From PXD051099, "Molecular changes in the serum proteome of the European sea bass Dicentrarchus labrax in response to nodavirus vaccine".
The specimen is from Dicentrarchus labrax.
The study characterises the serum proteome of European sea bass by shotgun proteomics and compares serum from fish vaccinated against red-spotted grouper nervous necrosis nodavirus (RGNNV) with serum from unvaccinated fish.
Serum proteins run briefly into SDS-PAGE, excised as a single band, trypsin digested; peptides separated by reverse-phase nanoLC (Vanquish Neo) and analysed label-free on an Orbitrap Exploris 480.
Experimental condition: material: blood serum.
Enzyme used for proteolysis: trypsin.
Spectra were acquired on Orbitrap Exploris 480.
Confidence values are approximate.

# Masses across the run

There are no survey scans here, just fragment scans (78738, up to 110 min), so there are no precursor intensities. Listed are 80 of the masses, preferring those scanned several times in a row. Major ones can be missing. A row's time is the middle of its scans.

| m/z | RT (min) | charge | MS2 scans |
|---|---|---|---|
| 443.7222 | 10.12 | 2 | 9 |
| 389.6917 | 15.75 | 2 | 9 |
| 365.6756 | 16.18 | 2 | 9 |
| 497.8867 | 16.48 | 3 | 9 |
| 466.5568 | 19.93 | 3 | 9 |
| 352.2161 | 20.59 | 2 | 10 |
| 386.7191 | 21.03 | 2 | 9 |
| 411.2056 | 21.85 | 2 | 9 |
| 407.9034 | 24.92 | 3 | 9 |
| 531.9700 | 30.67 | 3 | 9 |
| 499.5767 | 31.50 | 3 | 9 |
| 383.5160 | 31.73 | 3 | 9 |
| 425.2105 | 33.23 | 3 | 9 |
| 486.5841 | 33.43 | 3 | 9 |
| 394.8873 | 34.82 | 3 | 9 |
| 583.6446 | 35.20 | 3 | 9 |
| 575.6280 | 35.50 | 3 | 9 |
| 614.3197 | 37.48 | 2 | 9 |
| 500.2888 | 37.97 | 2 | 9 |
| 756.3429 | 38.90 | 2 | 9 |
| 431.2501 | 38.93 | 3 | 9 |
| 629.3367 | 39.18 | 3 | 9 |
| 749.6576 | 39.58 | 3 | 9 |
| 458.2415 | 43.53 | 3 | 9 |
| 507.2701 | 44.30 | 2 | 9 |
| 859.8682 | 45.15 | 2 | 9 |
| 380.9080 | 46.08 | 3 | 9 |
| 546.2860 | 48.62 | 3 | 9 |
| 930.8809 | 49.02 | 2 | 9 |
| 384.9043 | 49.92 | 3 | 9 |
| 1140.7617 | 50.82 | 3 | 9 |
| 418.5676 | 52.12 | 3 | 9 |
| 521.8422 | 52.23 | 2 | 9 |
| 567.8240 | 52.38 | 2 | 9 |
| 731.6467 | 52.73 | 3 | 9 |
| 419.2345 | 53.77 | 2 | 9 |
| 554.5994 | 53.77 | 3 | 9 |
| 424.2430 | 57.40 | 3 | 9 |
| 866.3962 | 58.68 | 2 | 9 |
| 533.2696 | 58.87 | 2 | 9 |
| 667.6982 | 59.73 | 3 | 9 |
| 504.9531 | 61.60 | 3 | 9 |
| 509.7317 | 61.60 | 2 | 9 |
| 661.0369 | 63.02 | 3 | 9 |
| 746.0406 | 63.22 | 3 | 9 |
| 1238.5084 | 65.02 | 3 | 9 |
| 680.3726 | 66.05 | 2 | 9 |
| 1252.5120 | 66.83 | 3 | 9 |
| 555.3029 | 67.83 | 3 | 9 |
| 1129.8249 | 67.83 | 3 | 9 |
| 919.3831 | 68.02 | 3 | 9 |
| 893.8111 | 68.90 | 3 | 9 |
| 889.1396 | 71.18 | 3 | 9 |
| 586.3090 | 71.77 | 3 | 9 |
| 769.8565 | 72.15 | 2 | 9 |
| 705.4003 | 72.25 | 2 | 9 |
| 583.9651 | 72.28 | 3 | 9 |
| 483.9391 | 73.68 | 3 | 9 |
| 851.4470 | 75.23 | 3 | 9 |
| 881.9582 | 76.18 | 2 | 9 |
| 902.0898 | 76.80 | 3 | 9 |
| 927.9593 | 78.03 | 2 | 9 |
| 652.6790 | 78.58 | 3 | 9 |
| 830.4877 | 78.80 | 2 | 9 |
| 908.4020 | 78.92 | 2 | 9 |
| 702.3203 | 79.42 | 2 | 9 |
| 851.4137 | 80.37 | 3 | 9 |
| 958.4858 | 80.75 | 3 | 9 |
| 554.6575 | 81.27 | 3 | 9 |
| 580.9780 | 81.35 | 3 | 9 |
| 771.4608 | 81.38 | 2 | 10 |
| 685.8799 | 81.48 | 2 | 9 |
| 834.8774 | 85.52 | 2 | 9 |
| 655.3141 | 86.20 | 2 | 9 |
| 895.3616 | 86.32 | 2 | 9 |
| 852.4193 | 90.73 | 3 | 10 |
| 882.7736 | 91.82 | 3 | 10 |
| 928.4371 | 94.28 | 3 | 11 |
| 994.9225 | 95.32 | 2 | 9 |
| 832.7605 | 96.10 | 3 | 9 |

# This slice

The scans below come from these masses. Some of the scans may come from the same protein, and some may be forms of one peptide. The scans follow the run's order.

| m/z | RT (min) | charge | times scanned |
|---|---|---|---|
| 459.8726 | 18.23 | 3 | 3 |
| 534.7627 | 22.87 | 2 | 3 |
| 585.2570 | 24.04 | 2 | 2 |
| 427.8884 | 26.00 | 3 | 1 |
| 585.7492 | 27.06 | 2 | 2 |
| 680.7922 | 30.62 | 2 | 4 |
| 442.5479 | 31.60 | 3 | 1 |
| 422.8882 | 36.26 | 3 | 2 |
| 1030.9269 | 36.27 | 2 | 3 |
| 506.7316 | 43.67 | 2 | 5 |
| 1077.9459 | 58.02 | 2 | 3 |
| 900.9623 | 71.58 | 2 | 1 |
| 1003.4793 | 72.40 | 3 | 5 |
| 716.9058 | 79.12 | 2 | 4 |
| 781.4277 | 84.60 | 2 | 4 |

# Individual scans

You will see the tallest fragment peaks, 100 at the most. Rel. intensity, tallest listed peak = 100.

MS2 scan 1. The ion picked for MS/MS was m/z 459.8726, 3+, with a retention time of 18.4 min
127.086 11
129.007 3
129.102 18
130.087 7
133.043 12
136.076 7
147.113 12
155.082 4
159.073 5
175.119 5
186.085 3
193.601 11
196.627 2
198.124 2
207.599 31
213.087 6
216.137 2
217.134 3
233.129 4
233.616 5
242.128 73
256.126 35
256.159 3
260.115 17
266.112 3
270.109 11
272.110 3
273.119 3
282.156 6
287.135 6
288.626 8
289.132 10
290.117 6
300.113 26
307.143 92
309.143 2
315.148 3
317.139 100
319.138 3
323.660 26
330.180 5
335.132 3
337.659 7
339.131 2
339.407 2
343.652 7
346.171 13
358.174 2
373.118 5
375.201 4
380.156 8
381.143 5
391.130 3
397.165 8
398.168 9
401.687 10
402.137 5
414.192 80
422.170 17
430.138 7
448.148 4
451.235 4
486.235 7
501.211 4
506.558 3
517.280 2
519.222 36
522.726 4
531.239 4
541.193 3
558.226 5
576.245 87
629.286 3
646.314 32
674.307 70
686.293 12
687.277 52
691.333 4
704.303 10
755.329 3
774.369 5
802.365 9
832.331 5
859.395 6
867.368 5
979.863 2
Best candidate: C(cam)RPPYQGPDC(cam)K
Match probability: 99%
From: trypsin (A0A8C4DH66)
Fragment ions: b2 (317.139) | y2 (307.143) | y5 (576.245) | b3 (414.192) | b5 (674.307) | y6-NH3 (687.277) | y4 (519.222) | b4++ (256.126) | a5 (646.314) | b3++ (207.599) | b2-NH3 (300.113) | y1-H2O (129.102) | y3 (422.170) | y4++ (260.115) | y1 (147.113) | a1 (133.043) | y6-H2O (686.293) | GPD internal (270.109) | GP-CO internal (127.086) | y2-H2O (289.132) | b6++ (401.687) | y6 (704.303) | QGPD internal (398.168) | b6 (802.365) | b3-NH3 (397.165) | y5++ (288.626) | y6-H2O++ (343.652) | GPDC(cam) internal (430.138) | b5++ (337.659) | PPYQ internal (486.235) | y1-NH3 (130.087) | imm Y (136.076) | PD internal (213.087) | y2-NH3 (290.117) | b7 (859.395) | PDC(cam) internal (373.118) | a6 (774.369) | y7 (867.368) | b2++ (159.073) | GP internal (155.082) | y4-H2O (501.211) | y9++ (531.239) | y9-NH3++ (522.726) | QG internal (186.085) | PPY internal (358.174)

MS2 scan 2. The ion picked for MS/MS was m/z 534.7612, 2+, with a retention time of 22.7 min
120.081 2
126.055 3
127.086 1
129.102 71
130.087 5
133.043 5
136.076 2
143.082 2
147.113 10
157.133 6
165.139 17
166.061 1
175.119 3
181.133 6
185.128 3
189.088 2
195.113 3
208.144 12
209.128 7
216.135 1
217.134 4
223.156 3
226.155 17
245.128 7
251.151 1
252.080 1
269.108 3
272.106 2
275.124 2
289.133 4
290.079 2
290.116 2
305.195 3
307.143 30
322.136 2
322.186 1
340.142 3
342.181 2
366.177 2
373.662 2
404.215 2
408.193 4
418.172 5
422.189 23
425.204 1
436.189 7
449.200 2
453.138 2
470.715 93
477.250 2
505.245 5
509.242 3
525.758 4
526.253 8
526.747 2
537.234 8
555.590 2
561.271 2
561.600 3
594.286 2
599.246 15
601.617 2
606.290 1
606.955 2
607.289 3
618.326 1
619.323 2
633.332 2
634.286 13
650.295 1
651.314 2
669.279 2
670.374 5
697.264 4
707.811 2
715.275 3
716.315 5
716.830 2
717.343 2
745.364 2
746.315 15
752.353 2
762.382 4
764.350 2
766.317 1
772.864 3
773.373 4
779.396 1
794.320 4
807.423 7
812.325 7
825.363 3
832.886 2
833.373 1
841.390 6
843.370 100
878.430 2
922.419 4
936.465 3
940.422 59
Best candidate: KPPFYEC(cam)K
Match probability: 99%
From: trypsin (A0A8C4DH66)
Fragment ions: y6 (843.370) | y7++ (470.715) | y1-H2O (129.102) | y7 (940.422) | y2 (307.143) | y6++ (422.189) | b2 (226.155) | y5 (746.315) | y4 (599.246) | PPFYE internal (634.286) | b2-H2O (208.144) | y1 (147.113) | PFYE internal (537.234) | parent-NH3++ (526.253) | PF internal (245.128) | b2-NH3 (209.128) | y3 (436.189) | y3-H2O (418.172) | PPFY internal (505.245) | imm C(cam) (133.043) | y1-NH3 (130.087) | PF-CO internal (217.134) | parent-H2O++ (525.758) | PFYEC(cam) internal (697.264) | y2-H2O (289.133) | PFY internal (408.193) | b6 (762.382) | PPFYEC(cam) internal (794.320) | b7 (922.419) | y6-H2O (825.363) | PP internal (195.113) | b3-H2O (305.195) | PPF internal (342.181) | y2-NH3 (290.116) | y5++ (373.662) | EC(cam) internal (290.079) | imm F (120.081) | imm Y (136.076)

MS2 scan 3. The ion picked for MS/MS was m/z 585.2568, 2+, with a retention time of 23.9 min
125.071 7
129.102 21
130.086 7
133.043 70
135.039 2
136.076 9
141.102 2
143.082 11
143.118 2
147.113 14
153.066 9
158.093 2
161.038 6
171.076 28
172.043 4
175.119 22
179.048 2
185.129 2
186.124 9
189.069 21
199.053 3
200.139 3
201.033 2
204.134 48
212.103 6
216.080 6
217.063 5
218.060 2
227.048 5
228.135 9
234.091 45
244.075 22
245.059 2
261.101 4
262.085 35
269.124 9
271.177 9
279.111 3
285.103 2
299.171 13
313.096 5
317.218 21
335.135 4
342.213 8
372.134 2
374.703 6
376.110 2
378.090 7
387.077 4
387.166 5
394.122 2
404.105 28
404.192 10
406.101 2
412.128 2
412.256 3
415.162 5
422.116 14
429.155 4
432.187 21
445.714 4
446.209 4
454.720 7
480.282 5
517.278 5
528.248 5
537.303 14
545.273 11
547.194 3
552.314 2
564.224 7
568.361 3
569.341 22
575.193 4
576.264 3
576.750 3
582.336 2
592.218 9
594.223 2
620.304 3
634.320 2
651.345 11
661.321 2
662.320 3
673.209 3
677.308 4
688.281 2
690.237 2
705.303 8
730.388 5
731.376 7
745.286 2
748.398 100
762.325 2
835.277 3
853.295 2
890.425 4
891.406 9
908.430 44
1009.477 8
Best candidate: C(cam)TC(cam)PNGYIGK
Match probability: 99%
From: trypsin (A0A8C4DH66)
Fragment ions: y7 (748.398) | a1 (133.043) | y2 (204.134) | a2 (234.091) | y8 (908.430) | b2 (262.085) | b3-H2O (404.105) | b2-H2O (244.075) | y1-H2O (129.102) | y3 (317.218) | PNGY internal (432.187) | y1 (147.113) | y5 (537.303) | b3 (422.116) | y6 (651.345) | PNGYI internal (545.273) | imm Y (136.076) | y8-NH3 (891.406) | PNG internal (269.124) | y2-H2O (186.124) | y9 (1009.477) | y8++ (454.720) | y7-NH3 (731.376) | y1-NH3 (130.086) | y7++ (374.703) | PN internal (212.103) | y4 (480.282) | y8-NH3++ (446.209) | C(cam)PNG internal (429.155) | NGY internal (335.135) | parent-NH3++ (576.750) | b6-NH3 (673.209) | C(cam)PN internal (372.134) | b7 (853.295) | y6-NH3 (634.320) | b6 (690.237) | a3 (394.122)

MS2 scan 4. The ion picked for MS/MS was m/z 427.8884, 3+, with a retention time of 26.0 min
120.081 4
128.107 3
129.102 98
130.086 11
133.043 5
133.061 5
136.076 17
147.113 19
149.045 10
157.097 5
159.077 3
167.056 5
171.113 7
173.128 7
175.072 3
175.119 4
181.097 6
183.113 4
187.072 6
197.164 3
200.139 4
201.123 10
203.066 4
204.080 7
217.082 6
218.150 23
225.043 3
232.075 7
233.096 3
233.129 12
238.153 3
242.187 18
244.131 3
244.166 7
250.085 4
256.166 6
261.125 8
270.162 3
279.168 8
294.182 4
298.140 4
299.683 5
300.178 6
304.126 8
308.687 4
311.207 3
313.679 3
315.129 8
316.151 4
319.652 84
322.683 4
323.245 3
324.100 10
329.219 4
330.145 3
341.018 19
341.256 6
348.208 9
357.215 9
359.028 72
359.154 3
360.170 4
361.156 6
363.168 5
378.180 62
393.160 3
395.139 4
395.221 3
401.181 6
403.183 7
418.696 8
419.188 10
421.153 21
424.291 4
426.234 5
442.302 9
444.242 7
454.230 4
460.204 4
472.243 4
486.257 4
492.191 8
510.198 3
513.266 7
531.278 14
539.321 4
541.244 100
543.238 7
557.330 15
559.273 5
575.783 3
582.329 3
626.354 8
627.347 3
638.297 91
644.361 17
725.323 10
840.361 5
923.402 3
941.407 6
Best candidate: LKVTDSPYC(cam)AK
Match probability: 99%
From: trypsin (A0A8C4DH66)
Fragment ions: y4 (541.244) | y1-H2O (129.102) | y5 (638.297) | y5++ (319.652) | y3 (378.180) | y2 (218.150) | PYC(cam) internal (421.153) | y1 (147.113) | b2 (242.187) | imm Y (136.076) | b6 (644.361) | b5 (557.330) | PY-CO internal (233.129) | y1-NH3 (130.086) | y6 (725.323) | YC(cam) internal (324.100) | y2-NH3 (201.123) | b4 (442.302) | PY internal (261.125) | b5++ (279.168) | PYC(cam)A internal (492.191) | b6-H2O (626.354) | C(cam)A internal (232.075) | KVTD internal (444.242) | C(cam)A-CO internal (204.080) | VTDS internal (403.183) | b3 (341.256) | TD internal (217.082) | y3-NH3 (361.156) | y8 (941.407) | b10-H2O++ (559.273) | imm C(cam) (133.043) | y6++ (363.168) | y7 (840.361) | YC(cam)A internal (395.139) | VTD internal (316.151) | KVT internal (329.219) | VTD-H2O internal (298.140) | y3-H2O (360.170) | b4-H2O (424.291) | b6++ (322.683) | b5-H2O (539.321) | DS internal (203.066) | y2-H2O (200.139) | b3-H2O (323.245) | y10-H2O++ (575.783) | b6-H2O++ (313.679) | KVT-H2O internal (311.207) | DS-CO internal (175.072) | b5-H2O++ (270.162)

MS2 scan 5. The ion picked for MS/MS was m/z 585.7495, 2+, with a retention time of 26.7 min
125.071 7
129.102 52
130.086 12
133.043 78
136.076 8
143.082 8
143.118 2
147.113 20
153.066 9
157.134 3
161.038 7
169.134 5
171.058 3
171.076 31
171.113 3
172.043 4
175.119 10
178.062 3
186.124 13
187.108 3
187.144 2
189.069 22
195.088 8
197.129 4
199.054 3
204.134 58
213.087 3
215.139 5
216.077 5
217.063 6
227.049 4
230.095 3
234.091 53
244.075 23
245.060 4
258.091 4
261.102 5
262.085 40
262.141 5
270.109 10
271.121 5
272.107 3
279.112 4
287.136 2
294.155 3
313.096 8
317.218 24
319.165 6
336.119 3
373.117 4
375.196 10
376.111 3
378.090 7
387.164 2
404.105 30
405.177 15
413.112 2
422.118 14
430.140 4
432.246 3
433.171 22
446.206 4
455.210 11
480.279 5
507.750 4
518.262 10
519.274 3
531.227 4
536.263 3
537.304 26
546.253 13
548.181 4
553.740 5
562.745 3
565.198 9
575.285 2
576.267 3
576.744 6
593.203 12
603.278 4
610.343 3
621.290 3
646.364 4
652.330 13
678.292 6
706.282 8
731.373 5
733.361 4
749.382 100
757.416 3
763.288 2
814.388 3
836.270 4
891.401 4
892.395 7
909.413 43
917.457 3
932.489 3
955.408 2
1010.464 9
Compared with scan 3, this peptide measures about 0.99 Da heavier. Shared peaks include that scan's b2, b3, y1, y2, y3, y4 and y5. Moved by the same mass, divided by the ion's charge: scan 3's y6 to 652.330, y7 to 749.382, y7++ to 375.196, y8 to 909.413, y8++ to 455.210.
Best candidate: C(cam)TC(cam)PN(deam)GYIGK
Match probability: 99%
From: trypsin (A0A8C4DH66)
Fragment ions: y7 (749.382) | a1 (133.043) | y2 (204.134) | a2 (234.091) | y1-H2O (129.102) | y8 (909.413) | b2 (262.085) | b3-H2O (404.105) | y5 (537.304) | y3 (317.218) | b2-H2O (244.075) | PN(deam)GY internal (433.171) | y1 (147.113) | b3 (422.118) | y2-H2O (186.124) | y6 (652.330) | PN(deam)GYI internal (546.253) | y1-NH3 (130.086) | y8++ (455.210) | y7++ (375.196) | PN(deam)G internal (270.109) | y9 (1010.464) | imm Y (136.076) | y8-NH3 (892.395) | parent-H2O++ (576.744) | y4 (480.279) | b7-H2O (836.270) | C(cam)P internal (258.091) | C(cam)PN(deam) internal (373.117) | PN(deam)GYIG internal (603.278) | C(cam)PN(deam)G internal (430.140) | IG internal (171.113) | PN(deam) internal (213.087) | y2-NH3 (187.108) | C(cam)P-CO internal (230.095) | N(deam)GY internal (336.119) | IG-CO internal (143.118)

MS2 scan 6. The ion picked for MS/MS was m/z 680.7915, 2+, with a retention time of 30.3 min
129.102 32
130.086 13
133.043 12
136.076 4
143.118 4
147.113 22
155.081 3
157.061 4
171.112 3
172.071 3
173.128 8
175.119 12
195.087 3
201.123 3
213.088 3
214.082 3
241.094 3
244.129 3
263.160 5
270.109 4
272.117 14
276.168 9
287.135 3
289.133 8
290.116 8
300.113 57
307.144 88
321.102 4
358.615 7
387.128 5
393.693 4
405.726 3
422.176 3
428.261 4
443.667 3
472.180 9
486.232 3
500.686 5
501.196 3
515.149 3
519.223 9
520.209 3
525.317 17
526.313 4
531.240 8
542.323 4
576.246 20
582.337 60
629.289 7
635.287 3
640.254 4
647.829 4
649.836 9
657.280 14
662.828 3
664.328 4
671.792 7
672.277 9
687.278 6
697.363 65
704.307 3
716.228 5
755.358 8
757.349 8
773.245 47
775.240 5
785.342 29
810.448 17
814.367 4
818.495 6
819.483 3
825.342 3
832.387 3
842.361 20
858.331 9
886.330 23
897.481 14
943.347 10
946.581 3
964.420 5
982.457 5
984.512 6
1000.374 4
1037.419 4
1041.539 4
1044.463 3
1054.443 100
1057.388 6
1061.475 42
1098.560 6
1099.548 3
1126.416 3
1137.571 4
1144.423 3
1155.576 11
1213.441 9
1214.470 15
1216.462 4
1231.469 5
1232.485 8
Relative to scan 1, this peptide measures about 17.03 Da lighter. Shared peaks include that scan's y1, y2, y4, y5, y6 and y9++. Shifted by that mass: that scan's b2 to 300.113, b5 to 657.280, b6 to 785.342, b7 to 842.361.
Best candidate: C(pyrocam)RPPYQGPDC(cam)K
Match probability: 65%
From: trypsin (A0A8C4DH66), if the peptide is right
Fragment ions: b9 (1054.443) | y2 (307.144) | b2 (300.113) | y9 (1061.475) | y1-H2O (129.102) | b6 (785.342) | y1 (147.113) | b7 (842.361) | y5 (576.246) | b10 (1214.470) | a2 (272.117) | b5 (657.280) | y1-NH3 (130.086) | imm C(cam) (133.043) | y4 (519.223) | parent-NH3++ (672.277) | y2-H2O (289.133) | a6 (757.349) | y2-NH3 (290.116) | y9++ (531.240) | a5 (629.289) | parent-H2O++ (671.792) | y6-NH3 (687.278) | y8 (964.420) | imm Y (136.076) | b5-NH3 (640.254) | a7 (814.367) | GPD internal (270.109) | b9-NH3 (1037.419) | y6 (704.307) | b7-NH3 (825.342) | PD internal (213.088) | PPYQ internal (486.232) | GP internal (155.081)

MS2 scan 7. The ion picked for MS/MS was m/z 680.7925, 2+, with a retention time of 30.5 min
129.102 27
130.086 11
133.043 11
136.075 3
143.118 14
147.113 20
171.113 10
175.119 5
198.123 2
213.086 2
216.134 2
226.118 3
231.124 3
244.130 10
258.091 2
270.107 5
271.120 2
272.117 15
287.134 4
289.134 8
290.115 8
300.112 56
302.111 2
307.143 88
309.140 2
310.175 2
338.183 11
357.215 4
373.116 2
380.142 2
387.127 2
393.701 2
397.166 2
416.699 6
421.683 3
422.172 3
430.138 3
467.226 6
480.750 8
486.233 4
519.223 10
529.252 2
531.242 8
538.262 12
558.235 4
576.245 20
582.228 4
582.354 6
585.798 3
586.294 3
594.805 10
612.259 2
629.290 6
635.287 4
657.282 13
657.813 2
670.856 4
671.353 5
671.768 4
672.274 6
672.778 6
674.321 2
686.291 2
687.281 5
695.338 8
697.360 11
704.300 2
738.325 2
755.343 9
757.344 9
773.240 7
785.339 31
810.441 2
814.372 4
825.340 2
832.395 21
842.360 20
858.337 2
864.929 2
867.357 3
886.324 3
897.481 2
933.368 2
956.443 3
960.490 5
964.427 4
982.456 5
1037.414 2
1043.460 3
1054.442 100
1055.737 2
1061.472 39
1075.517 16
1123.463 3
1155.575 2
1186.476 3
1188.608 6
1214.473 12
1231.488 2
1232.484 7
Against scan 1, this peptide measures about 17.03 Da lighter. Shared peaks include scan 1's y1, y2, y3, y4, y5, y6 and y9++. Shifted by that mass: scan 1's b2 to 300.112, b3 to 397.166, b5 to 657.282, b6 to 785.339, b7 to 842.360.
Best candidate: C(pyrocam)RPPYQGPDC(cam)K
Match probability: 70%
From: trypsin (A0A8C4DH66), if the peptide is right
Fragment ions: b9 (1054.442) | y2 (307.143) | b2 (300.112) | y9 (1061.472) | b6 (785.339) | y1-H2O (129.102) | y1 (147.113) | y5 (576.245) | b7 (842.360) | a2 (272.117) | b5 (657.282) | b10 (1214.473) | y1-NH3 (130.086) | imm C(cam) (133.043) | y4 (519.223) | a6 (757.344) | y2-H2O (289.134) | y9++ (531.242) | y2-NH3 (290.115) | parent-NH3++ isotope (672.778) | parent-NH3++ (672.274) | a5 (629.290) | GPD internal (270.107) | y6-NH3 (687.281) | y8 (964.427) | y5-H2O (558.235) | a7 (814.372) | PPYQ internal (486.233) | y3 (422.172) | GPDC(cam) internal (430.138) | y9-H2O (1043.460) | b7++ (421.683) | imm Y (136.075) | a10 (1186.476) | b3-NH3 (380.142) | y6 (704.300) | b9-NH3 (1037.414) | y6-H2O (686.291) | b7-NH3 (825.340) | PDC(cam) internal (373.116) | PD internal (213.086) | b3 (397.166)

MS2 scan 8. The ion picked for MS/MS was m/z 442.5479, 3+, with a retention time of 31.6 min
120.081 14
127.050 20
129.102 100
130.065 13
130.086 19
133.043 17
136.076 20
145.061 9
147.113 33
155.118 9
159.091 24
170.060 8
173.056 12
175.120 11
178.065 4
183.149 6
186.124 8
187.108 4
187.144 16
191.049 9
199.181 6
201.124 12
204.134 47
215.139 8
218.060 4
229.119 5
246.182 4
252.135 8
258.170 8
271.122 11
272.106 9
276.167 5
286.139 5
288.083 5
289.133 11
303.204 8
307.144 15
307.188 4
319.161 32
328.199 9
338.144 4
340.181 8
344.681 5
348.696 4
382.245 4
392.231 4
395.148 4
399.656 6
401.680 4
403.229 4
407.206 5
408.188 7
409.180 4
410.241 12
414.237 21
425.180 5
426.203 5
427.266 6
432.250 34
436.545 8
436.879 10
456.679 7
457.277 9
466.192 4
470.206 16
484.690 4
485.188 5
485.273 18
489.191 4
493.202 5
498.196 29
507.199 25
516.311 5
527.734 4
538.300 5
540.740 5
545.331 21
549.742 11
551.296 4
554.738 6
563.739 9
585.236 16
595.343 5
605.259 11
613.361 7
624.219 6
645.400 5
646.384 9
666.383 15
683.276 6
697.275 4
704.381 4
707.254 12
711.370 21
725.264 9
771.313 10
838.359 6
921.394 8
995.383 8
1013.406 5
Best candidate: QGKLQWDYC(cam)K
Match probability: 99%
From: trypsin (A0A8C4DH66)
Fragment ions: y1-H2O (129.102) | y1 (147.113) | imm W (159.091) | imm Y (136.076) | y1-NH3 (130.086) | imm C(cam) (133.043) | y3 (470.206) | y4 (585.236) | y2 (307.144) | b4-NH3 (410.241) | y2-H2O (289.133) | parent-H2O+++ isotope (436.879) | y5 (771.313) | parent-H2O+++ (436.545) | b4 (427.266) | b5-NH3 (538.300)

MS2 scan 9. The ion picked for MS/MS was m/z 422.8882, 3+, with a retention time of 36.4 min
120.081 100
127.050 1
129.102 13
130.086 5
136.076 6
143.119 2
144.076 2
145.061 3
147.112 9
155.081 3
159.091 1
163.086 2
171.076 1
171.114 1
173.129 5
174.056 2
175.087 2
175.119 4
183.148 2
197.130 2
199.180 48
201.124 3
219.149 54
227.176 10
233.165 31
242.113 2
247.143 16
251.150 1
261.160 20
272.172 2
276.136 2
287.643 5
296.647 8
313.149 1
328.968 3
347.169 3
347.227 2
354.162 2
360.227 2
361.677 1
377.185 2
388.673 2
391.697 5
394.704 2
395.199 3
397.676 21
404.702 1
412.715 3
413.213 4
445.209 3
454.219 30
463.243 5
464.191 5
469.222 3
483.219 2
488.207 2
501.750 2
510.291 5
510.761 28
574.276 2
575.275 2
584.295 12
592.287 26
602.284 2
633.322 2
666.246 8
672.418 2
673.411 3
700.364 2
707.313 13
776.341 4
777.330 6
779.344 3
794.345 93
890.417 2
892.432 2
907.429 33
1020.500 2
Best candidate: VFLISDERC(cam)K
Match probability: 99%
From: trypsin (A0A8C4DH66)
Fragment ions: imm F (120.081) | y6 (794.345) | a2 (219.149) | LI-CO internal (199.180) | y7 (907.429) | FL-CO internal (233.165) | y7++ (454.219) | y8++ (510.761) | y4 (592.287) | y6++ (397.676) | FL internal (261.160) | b2 (247.143) | y5 (707.313) | y1-H2O (129.102) | y9++ (584.295) | LI internal (227.176) | y1 (147.112) | y4++ (296.647) | y1-NH3 (130.086) | y3 (463.243) | IS-CO internal (173.129) | y4-H2O++ (287.643) | y6-H2O (776.341) | IS internal (201.124) | y7-H2O++ (445.209) | y8-H2O++ (501.750) | b3 (360.227) | y4-H2O (574.276) | SDER internal (488.207) | y5++ (354.162) | y6-H2O++ (388.673)

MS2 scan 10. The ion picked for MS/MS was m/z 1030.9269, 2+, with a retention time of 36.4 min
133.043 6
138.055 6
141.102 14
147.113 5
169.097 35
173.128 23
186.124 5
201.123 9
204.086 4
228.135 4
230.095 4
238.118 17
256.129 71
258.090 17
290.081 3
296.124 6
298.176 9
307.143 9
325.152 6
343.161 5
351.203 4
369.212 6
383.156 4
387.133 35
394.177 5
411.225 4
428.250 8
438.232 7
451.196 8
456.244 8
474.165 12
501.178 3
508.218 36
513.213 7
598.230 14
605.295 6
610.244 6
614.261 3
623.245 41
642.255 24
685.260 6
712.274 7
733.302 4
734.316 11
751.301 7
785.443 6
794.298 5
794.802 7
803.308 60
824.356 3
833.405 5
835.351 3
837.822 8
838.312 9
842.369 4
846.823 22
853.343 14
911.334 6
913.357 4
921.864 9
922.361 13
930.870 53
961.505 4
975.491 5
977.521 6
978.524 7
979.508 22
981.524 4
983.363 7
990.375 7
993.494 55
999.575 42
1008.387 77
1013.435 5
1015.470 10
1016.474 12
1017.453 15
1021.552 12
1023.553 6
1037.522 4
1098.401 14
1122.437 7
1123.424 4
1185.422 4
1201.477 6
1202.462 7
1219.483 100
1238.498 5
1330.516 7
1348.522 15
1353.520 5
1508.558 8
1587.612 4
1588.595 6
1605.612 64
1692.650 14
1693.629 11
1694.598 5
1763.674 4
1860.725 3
Best candidate: SLPASPC(cam)EPNPC(cam)QN(deam)GGSC(cam)K
Match probability: 99%
From: trypsin (A0A8C4DH66)
Fragment ions: y11 (1219.483) | y9 (1008.387) | PAS internal (256.129) | y14 (1605.612) | y14++ (803.308) | y17++ (930.870) | y6 (623.245) | y5 (508.218) | PA internal (169.097) | PC(cam)E internal (387.133) | PASPC(cam)E internal (642.255) | a2 (173.128) | y15++ (846.823) | PAS-H2O internal (238.118) | PC(cam) internal (258.090) | y12 (1348.522) | PA-CO internal (141.102) | PC(cam)EPN internal (598.230) | y15 (1692.650) | y17-NH3++ (922.361) | SPC(cam)E internal (474.165) | b3 (298.176) | y17-H2O++ (921.864) | y15-NH3++ (838.312) | b2 (201.123) | y2 (307.143) | b5 (456.244) | y4 (451.196) | a5 (428.250) | y13 (1508.558) | y15-H2O++ (837.822) | y14-H2O++ isotope (794.802) | y10 (1122.437) | y11-NH3 (1202.462) | PASPC(cam) internal (513.213) | y12-H2O (1330.516) | b5-H2O (438.232) | y9-H2O (990.375) | y7 (751.301) | PNPC(cam)QN(deam) internal (712.274) | b4 (369.212) | y11++ (610.244) | y11-H2O (1201.477) | y8 (911.334) | imm C(cam) (133.043) | y1 (147.113) | y14-H2O++ (794.298) | y3 (394.177) | b4-H2O (351.203) | y16 (1763.674) | b8 (842.369) | PC(cam)-CO internal (230.095) | y17 (1860.725) | C(cam)EPN internal (501.178) | C(cam)E internal (290.081) | b8-H2O (824.356)

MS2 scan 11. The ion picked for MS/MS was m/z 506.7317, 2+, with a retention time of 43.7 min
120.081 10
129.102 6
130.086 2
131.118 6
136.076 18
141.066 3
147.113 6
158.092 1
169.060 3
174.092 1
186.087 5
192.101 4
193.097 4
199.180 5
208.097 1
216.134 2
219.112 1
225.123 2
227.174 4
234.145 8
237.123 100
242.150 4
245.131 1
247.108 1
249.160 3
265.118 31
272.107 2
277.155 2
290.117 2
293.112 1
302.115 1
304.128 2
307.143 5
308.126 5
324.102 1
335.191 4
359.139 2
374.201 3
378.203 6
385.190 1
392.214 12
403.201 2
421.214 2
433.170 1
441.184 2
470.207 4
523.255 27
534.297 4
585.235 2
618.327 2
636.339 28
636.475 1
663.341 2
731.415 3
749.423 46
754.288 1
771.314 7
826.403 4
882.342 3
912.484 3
Against scan 8, the neutral mass is about 313.17 Da lighter. The peaks in common include that scan's y1, y2, y3, y4 and y5.
Best candidate: LQWDYC(cam)K
Match probability: 90%
From: trypsin (A0A8C4DH66)
Fragment ions: imm Y (136.076) | y5 (771.314) | y1 (147.113) | y1-H2O (129.102) | y2 (307.143) | y3 (470.207) | b2 (242.150) | y6-NH3 (882.342) | y1-NH3 (130.086) | y4 (585.235) | b2-NH3 (225.123) | y6-H2O++ (441.184) | y2-NH3 (290.117) | y5-NH3 (754.288)
Probably mixed in: TYLIMGTSK, 2+, precursor 507.27. Ions: y2 (234.145) | b2 (265.118) | y3 (335.191) | b3 (378.203) | y4 (392.214) | y5 (523.255) | y6 (636.339) | y7 (749.423) | y8 (912.484)

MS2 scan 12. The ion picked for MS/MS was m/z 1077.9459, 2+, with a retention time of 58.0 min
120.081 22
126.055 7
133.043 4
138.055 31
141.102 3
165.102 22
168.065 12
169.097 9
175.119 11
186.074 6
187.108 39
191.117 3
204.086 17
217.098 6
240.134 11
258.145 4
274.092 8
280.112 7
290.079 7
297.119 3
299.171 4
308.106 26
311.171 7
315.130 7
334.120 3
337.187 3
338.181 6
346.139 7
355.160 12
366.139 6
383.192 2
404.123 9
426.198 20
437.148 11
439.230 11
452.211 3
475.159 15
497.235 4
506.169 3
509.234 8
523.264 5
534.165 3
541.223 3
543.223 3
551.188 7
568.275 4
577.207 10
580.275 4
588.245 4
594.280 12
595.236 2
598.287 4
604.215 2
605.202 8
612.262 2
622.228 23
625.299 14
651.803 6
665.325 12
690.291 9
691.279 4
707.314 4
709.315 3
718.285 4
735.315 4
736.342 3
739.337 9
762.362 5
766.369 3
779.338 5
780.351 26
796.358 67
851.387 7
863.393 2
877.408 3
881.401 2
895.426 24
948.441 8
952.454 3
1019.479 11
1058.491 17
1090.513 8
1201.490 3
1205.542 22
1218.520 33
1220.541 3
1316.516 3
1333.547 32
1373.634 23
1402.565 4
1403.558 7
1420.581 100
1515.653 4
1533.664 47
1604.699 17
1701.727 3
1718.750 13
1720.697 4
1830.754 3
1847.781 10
Best candidate: FC(cam)ENALSDC(cam)YVGNGETYR
Match probability: 99%
From: trypsin (A0A8C4DH66)
Fragment ions: y12 (1420.581) | y7 (796.358) | y13 (1533.664) | y10 (1218.520) | y11 (1333.547) | b2 (308.106) | y8 (895.426) | b5 (622.228) | imm F (120.081) | y9 (1058.491) | y14 (1604.699) | C(cam)ENA internal (475.159) | y5 (625.299) | y15 (1718.750) | y1 (175.119) | b3 (437.148) | y3 (439.230) | y16 (1847.781) | C(cam)EN internal (404.123) | y6 (739.337) | b5-NH3 (605.202) | C(cam)E internal (290.079) | ENA internal (315.130) | b4 (551.188) | y12-NH3 (1403.558) | a2 (280.112) | y2 (338.181) | y7-NH3 (779.338) | b6-NH3 (718.285) | imm C(cam) (133.043) | y12-H2O (1402.565) | y13-H2O (1515.653) | a6 (707.314) | y4 (568.275) | b6 (735.315) | NAL internal (299.171) | y16-NH3 (1830.754) | y15-NH3 (1701.727) | y10-NH3 (1201.490) | ENA-H2O internal (297.119) | y11-NH3 (1316.516) | y8-H2O (877.408) | b4-NH3 (534.165) | b5-H2O (604.215)

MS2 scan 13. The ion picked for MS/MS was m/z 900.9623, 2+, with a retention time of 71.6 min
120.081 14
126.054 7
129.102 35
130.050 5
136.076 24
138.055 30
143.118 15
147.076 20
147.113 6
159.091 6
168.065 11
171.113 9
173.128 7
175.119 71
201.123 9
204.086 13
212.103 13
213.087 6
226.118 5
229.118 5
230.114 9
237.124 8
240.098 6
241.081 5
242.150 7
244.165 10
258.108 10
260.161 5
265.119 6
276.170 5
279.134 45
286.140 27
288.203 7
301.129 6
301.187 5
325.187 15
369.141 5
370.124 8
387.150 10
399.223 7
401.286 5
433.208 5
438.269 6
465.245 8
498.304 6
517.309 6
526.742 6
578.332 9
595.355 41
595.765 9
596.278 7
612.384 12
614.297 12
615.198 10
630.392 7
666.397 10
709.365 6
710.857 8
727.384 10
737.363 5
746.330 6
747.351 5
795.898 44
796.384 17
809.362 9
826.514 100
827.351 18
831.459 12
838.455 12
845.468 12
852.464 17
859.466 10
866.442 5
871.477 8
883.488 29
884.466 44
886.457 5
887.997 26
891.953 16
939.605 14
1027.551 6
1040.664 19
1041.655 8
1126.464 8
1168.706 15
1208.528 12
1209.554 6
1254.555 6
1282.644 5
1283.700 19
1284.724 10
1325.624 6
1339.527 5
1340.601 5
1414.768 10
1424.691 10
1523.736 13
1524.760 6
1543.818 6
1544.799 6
Best candidate: QEEMDQTIPVIQTIR
Match probability: 99%
From: trypsin (A0A8C4DH66)
Fragment ions: y7 (826.514) | y1 (175.119) | parent-H2O++ (891.953) | y10 (1168.706) | y8 (939.605) | y5-H2O (612.384) | b3 (387.150) | b2 (258.108) | y12 (1414.768) | a2 (230.114) | b3-NH3 (370.124) | y5 (630.392) | y2 (288.203) | PVIQ internal (438.269) | y13 (1543.818) | y4 (517.309) | b2-H2O (240.098) | b2-NH3 (241.081) | b3-H2O (369.141)

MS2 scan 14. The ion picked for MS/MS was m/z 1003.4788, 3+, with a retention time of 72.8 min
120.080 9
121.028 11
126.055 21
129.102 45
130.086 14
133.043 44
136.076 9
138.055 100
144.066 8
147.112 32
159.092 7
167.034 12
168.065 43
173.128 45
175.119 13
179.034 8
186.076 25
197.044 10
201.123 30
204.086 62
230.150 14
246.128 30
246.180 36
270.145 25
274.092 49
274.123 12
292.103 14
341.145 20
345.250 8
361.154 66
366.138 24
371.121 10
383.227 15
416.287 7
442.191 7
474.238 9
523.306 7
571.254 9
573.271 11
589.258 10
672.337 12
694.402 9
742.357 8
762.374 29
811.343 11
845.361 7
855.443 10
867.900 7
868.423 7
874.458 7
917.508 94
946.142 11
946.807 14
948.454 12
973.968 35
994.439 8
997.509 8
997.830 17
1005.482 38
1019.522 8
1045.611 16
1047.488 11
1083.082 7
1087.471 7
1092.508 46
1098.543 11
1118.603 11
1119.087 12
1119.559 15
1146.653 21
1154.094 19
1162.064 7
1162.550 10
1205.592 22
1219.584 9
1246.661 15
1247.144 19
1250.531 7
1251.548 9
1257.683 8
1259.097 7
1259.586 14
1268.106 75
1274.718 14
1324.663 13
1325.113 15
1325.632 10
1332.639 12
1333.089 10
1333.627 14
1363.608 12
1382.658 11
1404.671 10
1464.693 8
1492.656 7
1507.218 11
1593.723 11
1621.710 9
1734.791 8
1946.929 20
Best candidate: TVC(cam)LPDQTFPAGKEC(cam)VISGWGATETQR
Match probability: 99%
From: trypsin (A0A8C4DH66)
Fragment ions: y23++ (1268.106) | b3 (361.154) | y10 (1092.508) | a2 (173.128) | imm C(cam) (133.043) | y9 (1005.482) | y18++ (973.968) | b2 (201.123) | y7 (762.374) | y11 (1205.592) | PDQ internal (341.145) | y18 (1946.929) | y23-NH3++ (1259.586) | y1 (175.119) | y24++ (1324.663) | y8 (948.454) | y19++ (1047.488) | y14 (1593.723) | y25++ (1404.671) | PDQTF internal (589.258) | imm F (120.080) | b4 (474.238) | y22++ (1219.584) | y13 (1464.693) | y21++ (1162.064) | y23-H2O++ (1259.097) | PDQT internal (442.191) | imm W (159.092)

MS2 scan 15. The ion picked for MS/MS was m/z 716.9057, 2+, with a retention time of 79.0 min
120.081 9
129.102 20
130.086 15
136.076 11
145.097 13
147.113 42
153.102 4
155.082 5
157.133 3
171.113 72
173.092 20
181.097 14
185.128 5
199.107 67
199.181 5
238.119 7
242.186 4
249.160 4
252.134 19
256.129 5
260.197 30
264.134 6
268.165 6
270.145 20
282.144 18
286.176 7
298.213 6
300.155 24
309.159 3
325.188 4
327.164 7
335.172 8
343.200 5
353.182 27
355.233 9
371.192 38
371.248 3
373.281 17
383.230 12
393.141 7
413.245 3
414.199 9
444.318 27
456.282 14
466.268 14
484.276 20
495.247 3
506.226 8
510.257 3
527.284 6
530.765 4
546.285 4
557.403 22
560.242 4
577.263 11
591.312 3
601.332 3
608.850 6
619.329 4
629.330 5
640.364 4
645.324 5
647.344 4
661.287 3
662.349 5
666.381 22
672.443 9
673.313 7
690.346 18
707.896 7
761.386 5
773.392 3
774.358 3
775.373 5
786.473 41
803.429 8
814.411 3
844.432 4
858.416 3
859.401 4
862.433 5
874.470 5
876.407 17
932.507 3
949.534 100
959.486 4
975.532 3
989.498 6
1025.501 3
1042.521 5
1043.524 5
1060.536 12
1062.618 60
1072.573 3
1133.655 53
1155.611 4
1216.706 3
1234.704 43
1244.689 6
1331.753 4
Best candidate: TPTALYNDIALLK
Match probability: 99%
From: trypsin (A0A8C4DH66)
Fragment ions: y8 (949.534) | a2 (171.113) | b2 (199.107) | y9 (1062.618) | y10 (1133.655) | y11 (1234.704) | y1 (147.113) | y7 (786.473) | b4 (371.192) | y2 (260.197) | y4 (444.318) | b4-H2O (353.182) | b3 (300.155) | y12++ (666.381) | y5 (557.403) | PTA internal (270.145) | b5 (484.276) | TA internal (173.092) | y1-H2O (129.102) | PTA-H2O internal (252.134) | b3-H2O (282.144) | y3 (373.281) | b8 (876.407) | y1-NH3 (130.086) | b5-H2O (466.268) | b2-H2O (181.097) | a5 (456.282) | TA-CO internal (145.097) | b10 (1060.536) | PTAL internal (383.230) | imm Y (136.076) | NDIA internal (414.199) | LYND internal (506.226) | TAL internal (286.176) | parent-H2O++ (707.896) | YND internal (393.141) | TAL-H2O internal (268.165) | b9 (989.498) | y11-H2O++ (608.850) | IAL internal (298.213) | b7 (761.386) | a4 (343.200) | TA-H2O internal (155.082) | AL internal (185.128) | b6-H2O (629.330) | b10-H2O isotope (1043.524) | b10-H2O (1042.521) | y2-H2O (242.186) | y12 (1331.753) | b11-H2O (1155.611) | b6 (647.344) | AL-CO internal (157.133) | y8-NH3 (932.507)

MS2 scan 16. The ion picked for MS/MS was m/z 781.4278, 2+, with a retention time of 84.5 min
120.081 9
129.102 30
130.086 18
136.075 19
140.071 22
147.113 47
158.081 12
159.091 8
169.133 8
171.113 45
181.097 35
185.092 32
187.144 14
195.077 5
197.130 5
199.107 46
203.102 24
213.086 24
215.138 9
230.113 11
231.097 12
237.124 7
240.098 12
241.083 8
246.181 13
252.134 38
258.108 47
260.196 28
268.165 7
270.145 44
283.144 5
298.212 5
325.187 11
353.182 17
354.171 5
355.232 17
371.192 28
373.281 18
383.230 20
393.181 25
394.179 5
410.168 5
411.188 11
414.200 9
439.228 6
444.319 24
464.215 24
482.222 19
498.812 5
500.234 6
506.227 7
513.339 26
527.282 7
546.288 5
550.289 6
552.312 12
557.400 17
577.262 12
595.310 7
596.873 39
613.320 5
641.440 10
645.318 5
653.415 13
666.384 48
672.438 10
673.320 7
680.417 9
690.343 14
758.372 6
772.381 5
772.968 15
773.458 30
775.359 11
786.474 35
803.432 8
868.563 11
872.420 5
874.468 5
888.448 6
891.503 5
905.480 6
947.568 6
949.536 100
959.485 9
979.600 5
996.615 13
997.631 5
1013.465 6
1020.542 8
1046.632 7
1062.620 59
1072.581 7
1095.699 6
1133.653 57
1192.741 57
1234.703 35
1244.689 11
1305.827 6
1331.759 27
Compared with scan 15, this peptide measures about 129.04 Da heavier. The peaks in common include that scan's y5, y7, y8, y9, y10, y11, y12 and y12++. Shifted by that mass: that scan's b4 to 500.234 (b5 here), b5 to 613.320 (b6 here).
Best candidate: ETPTALYNDIALLK
Match probability: 99%
From: trypsin (A0A8C4DH66)
Fragment ions: y8 (949.536) | y9 (1062.620) | y10 (1133.653) | y12++ (666.384) | y1 (147.113) | PTA internal (270.145) | PTA-H2O internal (252.134) | y11 (1234.703) | y7 (786.474) | y1-H2O (129.102) | TPTA internal (371.192) | y2 (260.196) | y12 (1331.759) | a2 (203.102) | y4 (444.319) | b2-H2O (213.086) | PTAL internal (383.230) | b5-H2O (482.222) | imm Y (136.075) | y3 (373.281) | y1-NH3 (130.086) | y5 (557.400) | b2 (231.097) | b4-H2O (411.188) | NDIA internal (414.200) | b6-H2O (595.310) | LYND internal (506.227) | b5 (500.234) | b7-H2O (758.372) | b6 (613.320) | IAL internal (298.212) | b8-H2O (872.420) | PTALY internal (546.288)

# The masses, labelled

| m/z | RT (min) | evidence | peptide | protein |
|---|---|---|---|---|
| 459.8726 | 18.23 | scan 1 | C(cam)RPPYQGPDC(cam)K | trypsin (A0A8C4DH66) |
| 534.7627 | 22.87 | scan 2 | KPPFYEC(cam)K | trypsin (A0A8C4DH66) |
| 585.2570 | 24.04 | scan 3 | C(cam)TC(cam)PNGYIGK | trypsin (A0A8C4DH66) |
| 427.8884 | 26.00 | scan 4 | LKVTDSPYC(cam)AK | trypsin (A0A8C4DH66) |
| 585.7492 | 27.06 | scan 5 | C(cam)TC(cam)PN(deam)GYIGK | trypsin (A0A8C4DH66) |
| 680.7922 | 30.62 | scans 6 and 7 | C(pyrocam)RPPYQGPDC(cam)K (uncertain) | trypsin (A0A8C4DH66), if the peptide is right |
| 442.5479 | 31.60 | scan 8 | QGKLQWDYC(cam)K | trypsin (A0A8C4DH66) |
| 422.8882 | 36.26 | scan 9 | VFLISDERC(cam)K | trypsin (A0A8C4DH66) |
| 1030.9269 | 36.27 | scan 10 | SLPASPC(cam)EPNPC(cam)QN(deam)GGSC(cam)K | trypsin (A0A8C4DH66) |
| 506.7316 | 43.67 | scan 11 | LQWDYC(cam)K | trypsin (A0A8C4DH66) |
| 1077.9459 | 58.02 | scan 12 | FC(cam)ENALSDC(cam)YVGNGETYR | trypsin (A0A8C4DH66) |
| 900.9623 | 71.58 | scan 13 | QEEMDQTIPVIQTIR | trypsin (A0A8C4DH66) |
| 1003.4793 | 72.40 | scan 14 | TVC(cam)LPDQTFPAGKEC(cam)VISGWGATETQR | trypsin (A0A8C4DH66) |
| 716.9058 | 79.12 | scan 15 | TPTALYNDIALLK | trypsin (A0A8C4DH66) |
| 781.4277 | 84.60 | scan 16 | ETPTALYNDIALLK | trypsin (A0A8C4DH66) |

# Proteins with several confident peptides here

- Scans 1, 2, 3, 4, 5, 8, 9, 10, 11, 12, 13, 14, 15 and 16: 13 peptides of trypsin (A0A8C4DH66). These scans cover residues 114-151, 159-186, 245-254, 368-382, 388-412, 419-445 and 455-464 of its 542 residues. Scans 6 and 7 may belong here too.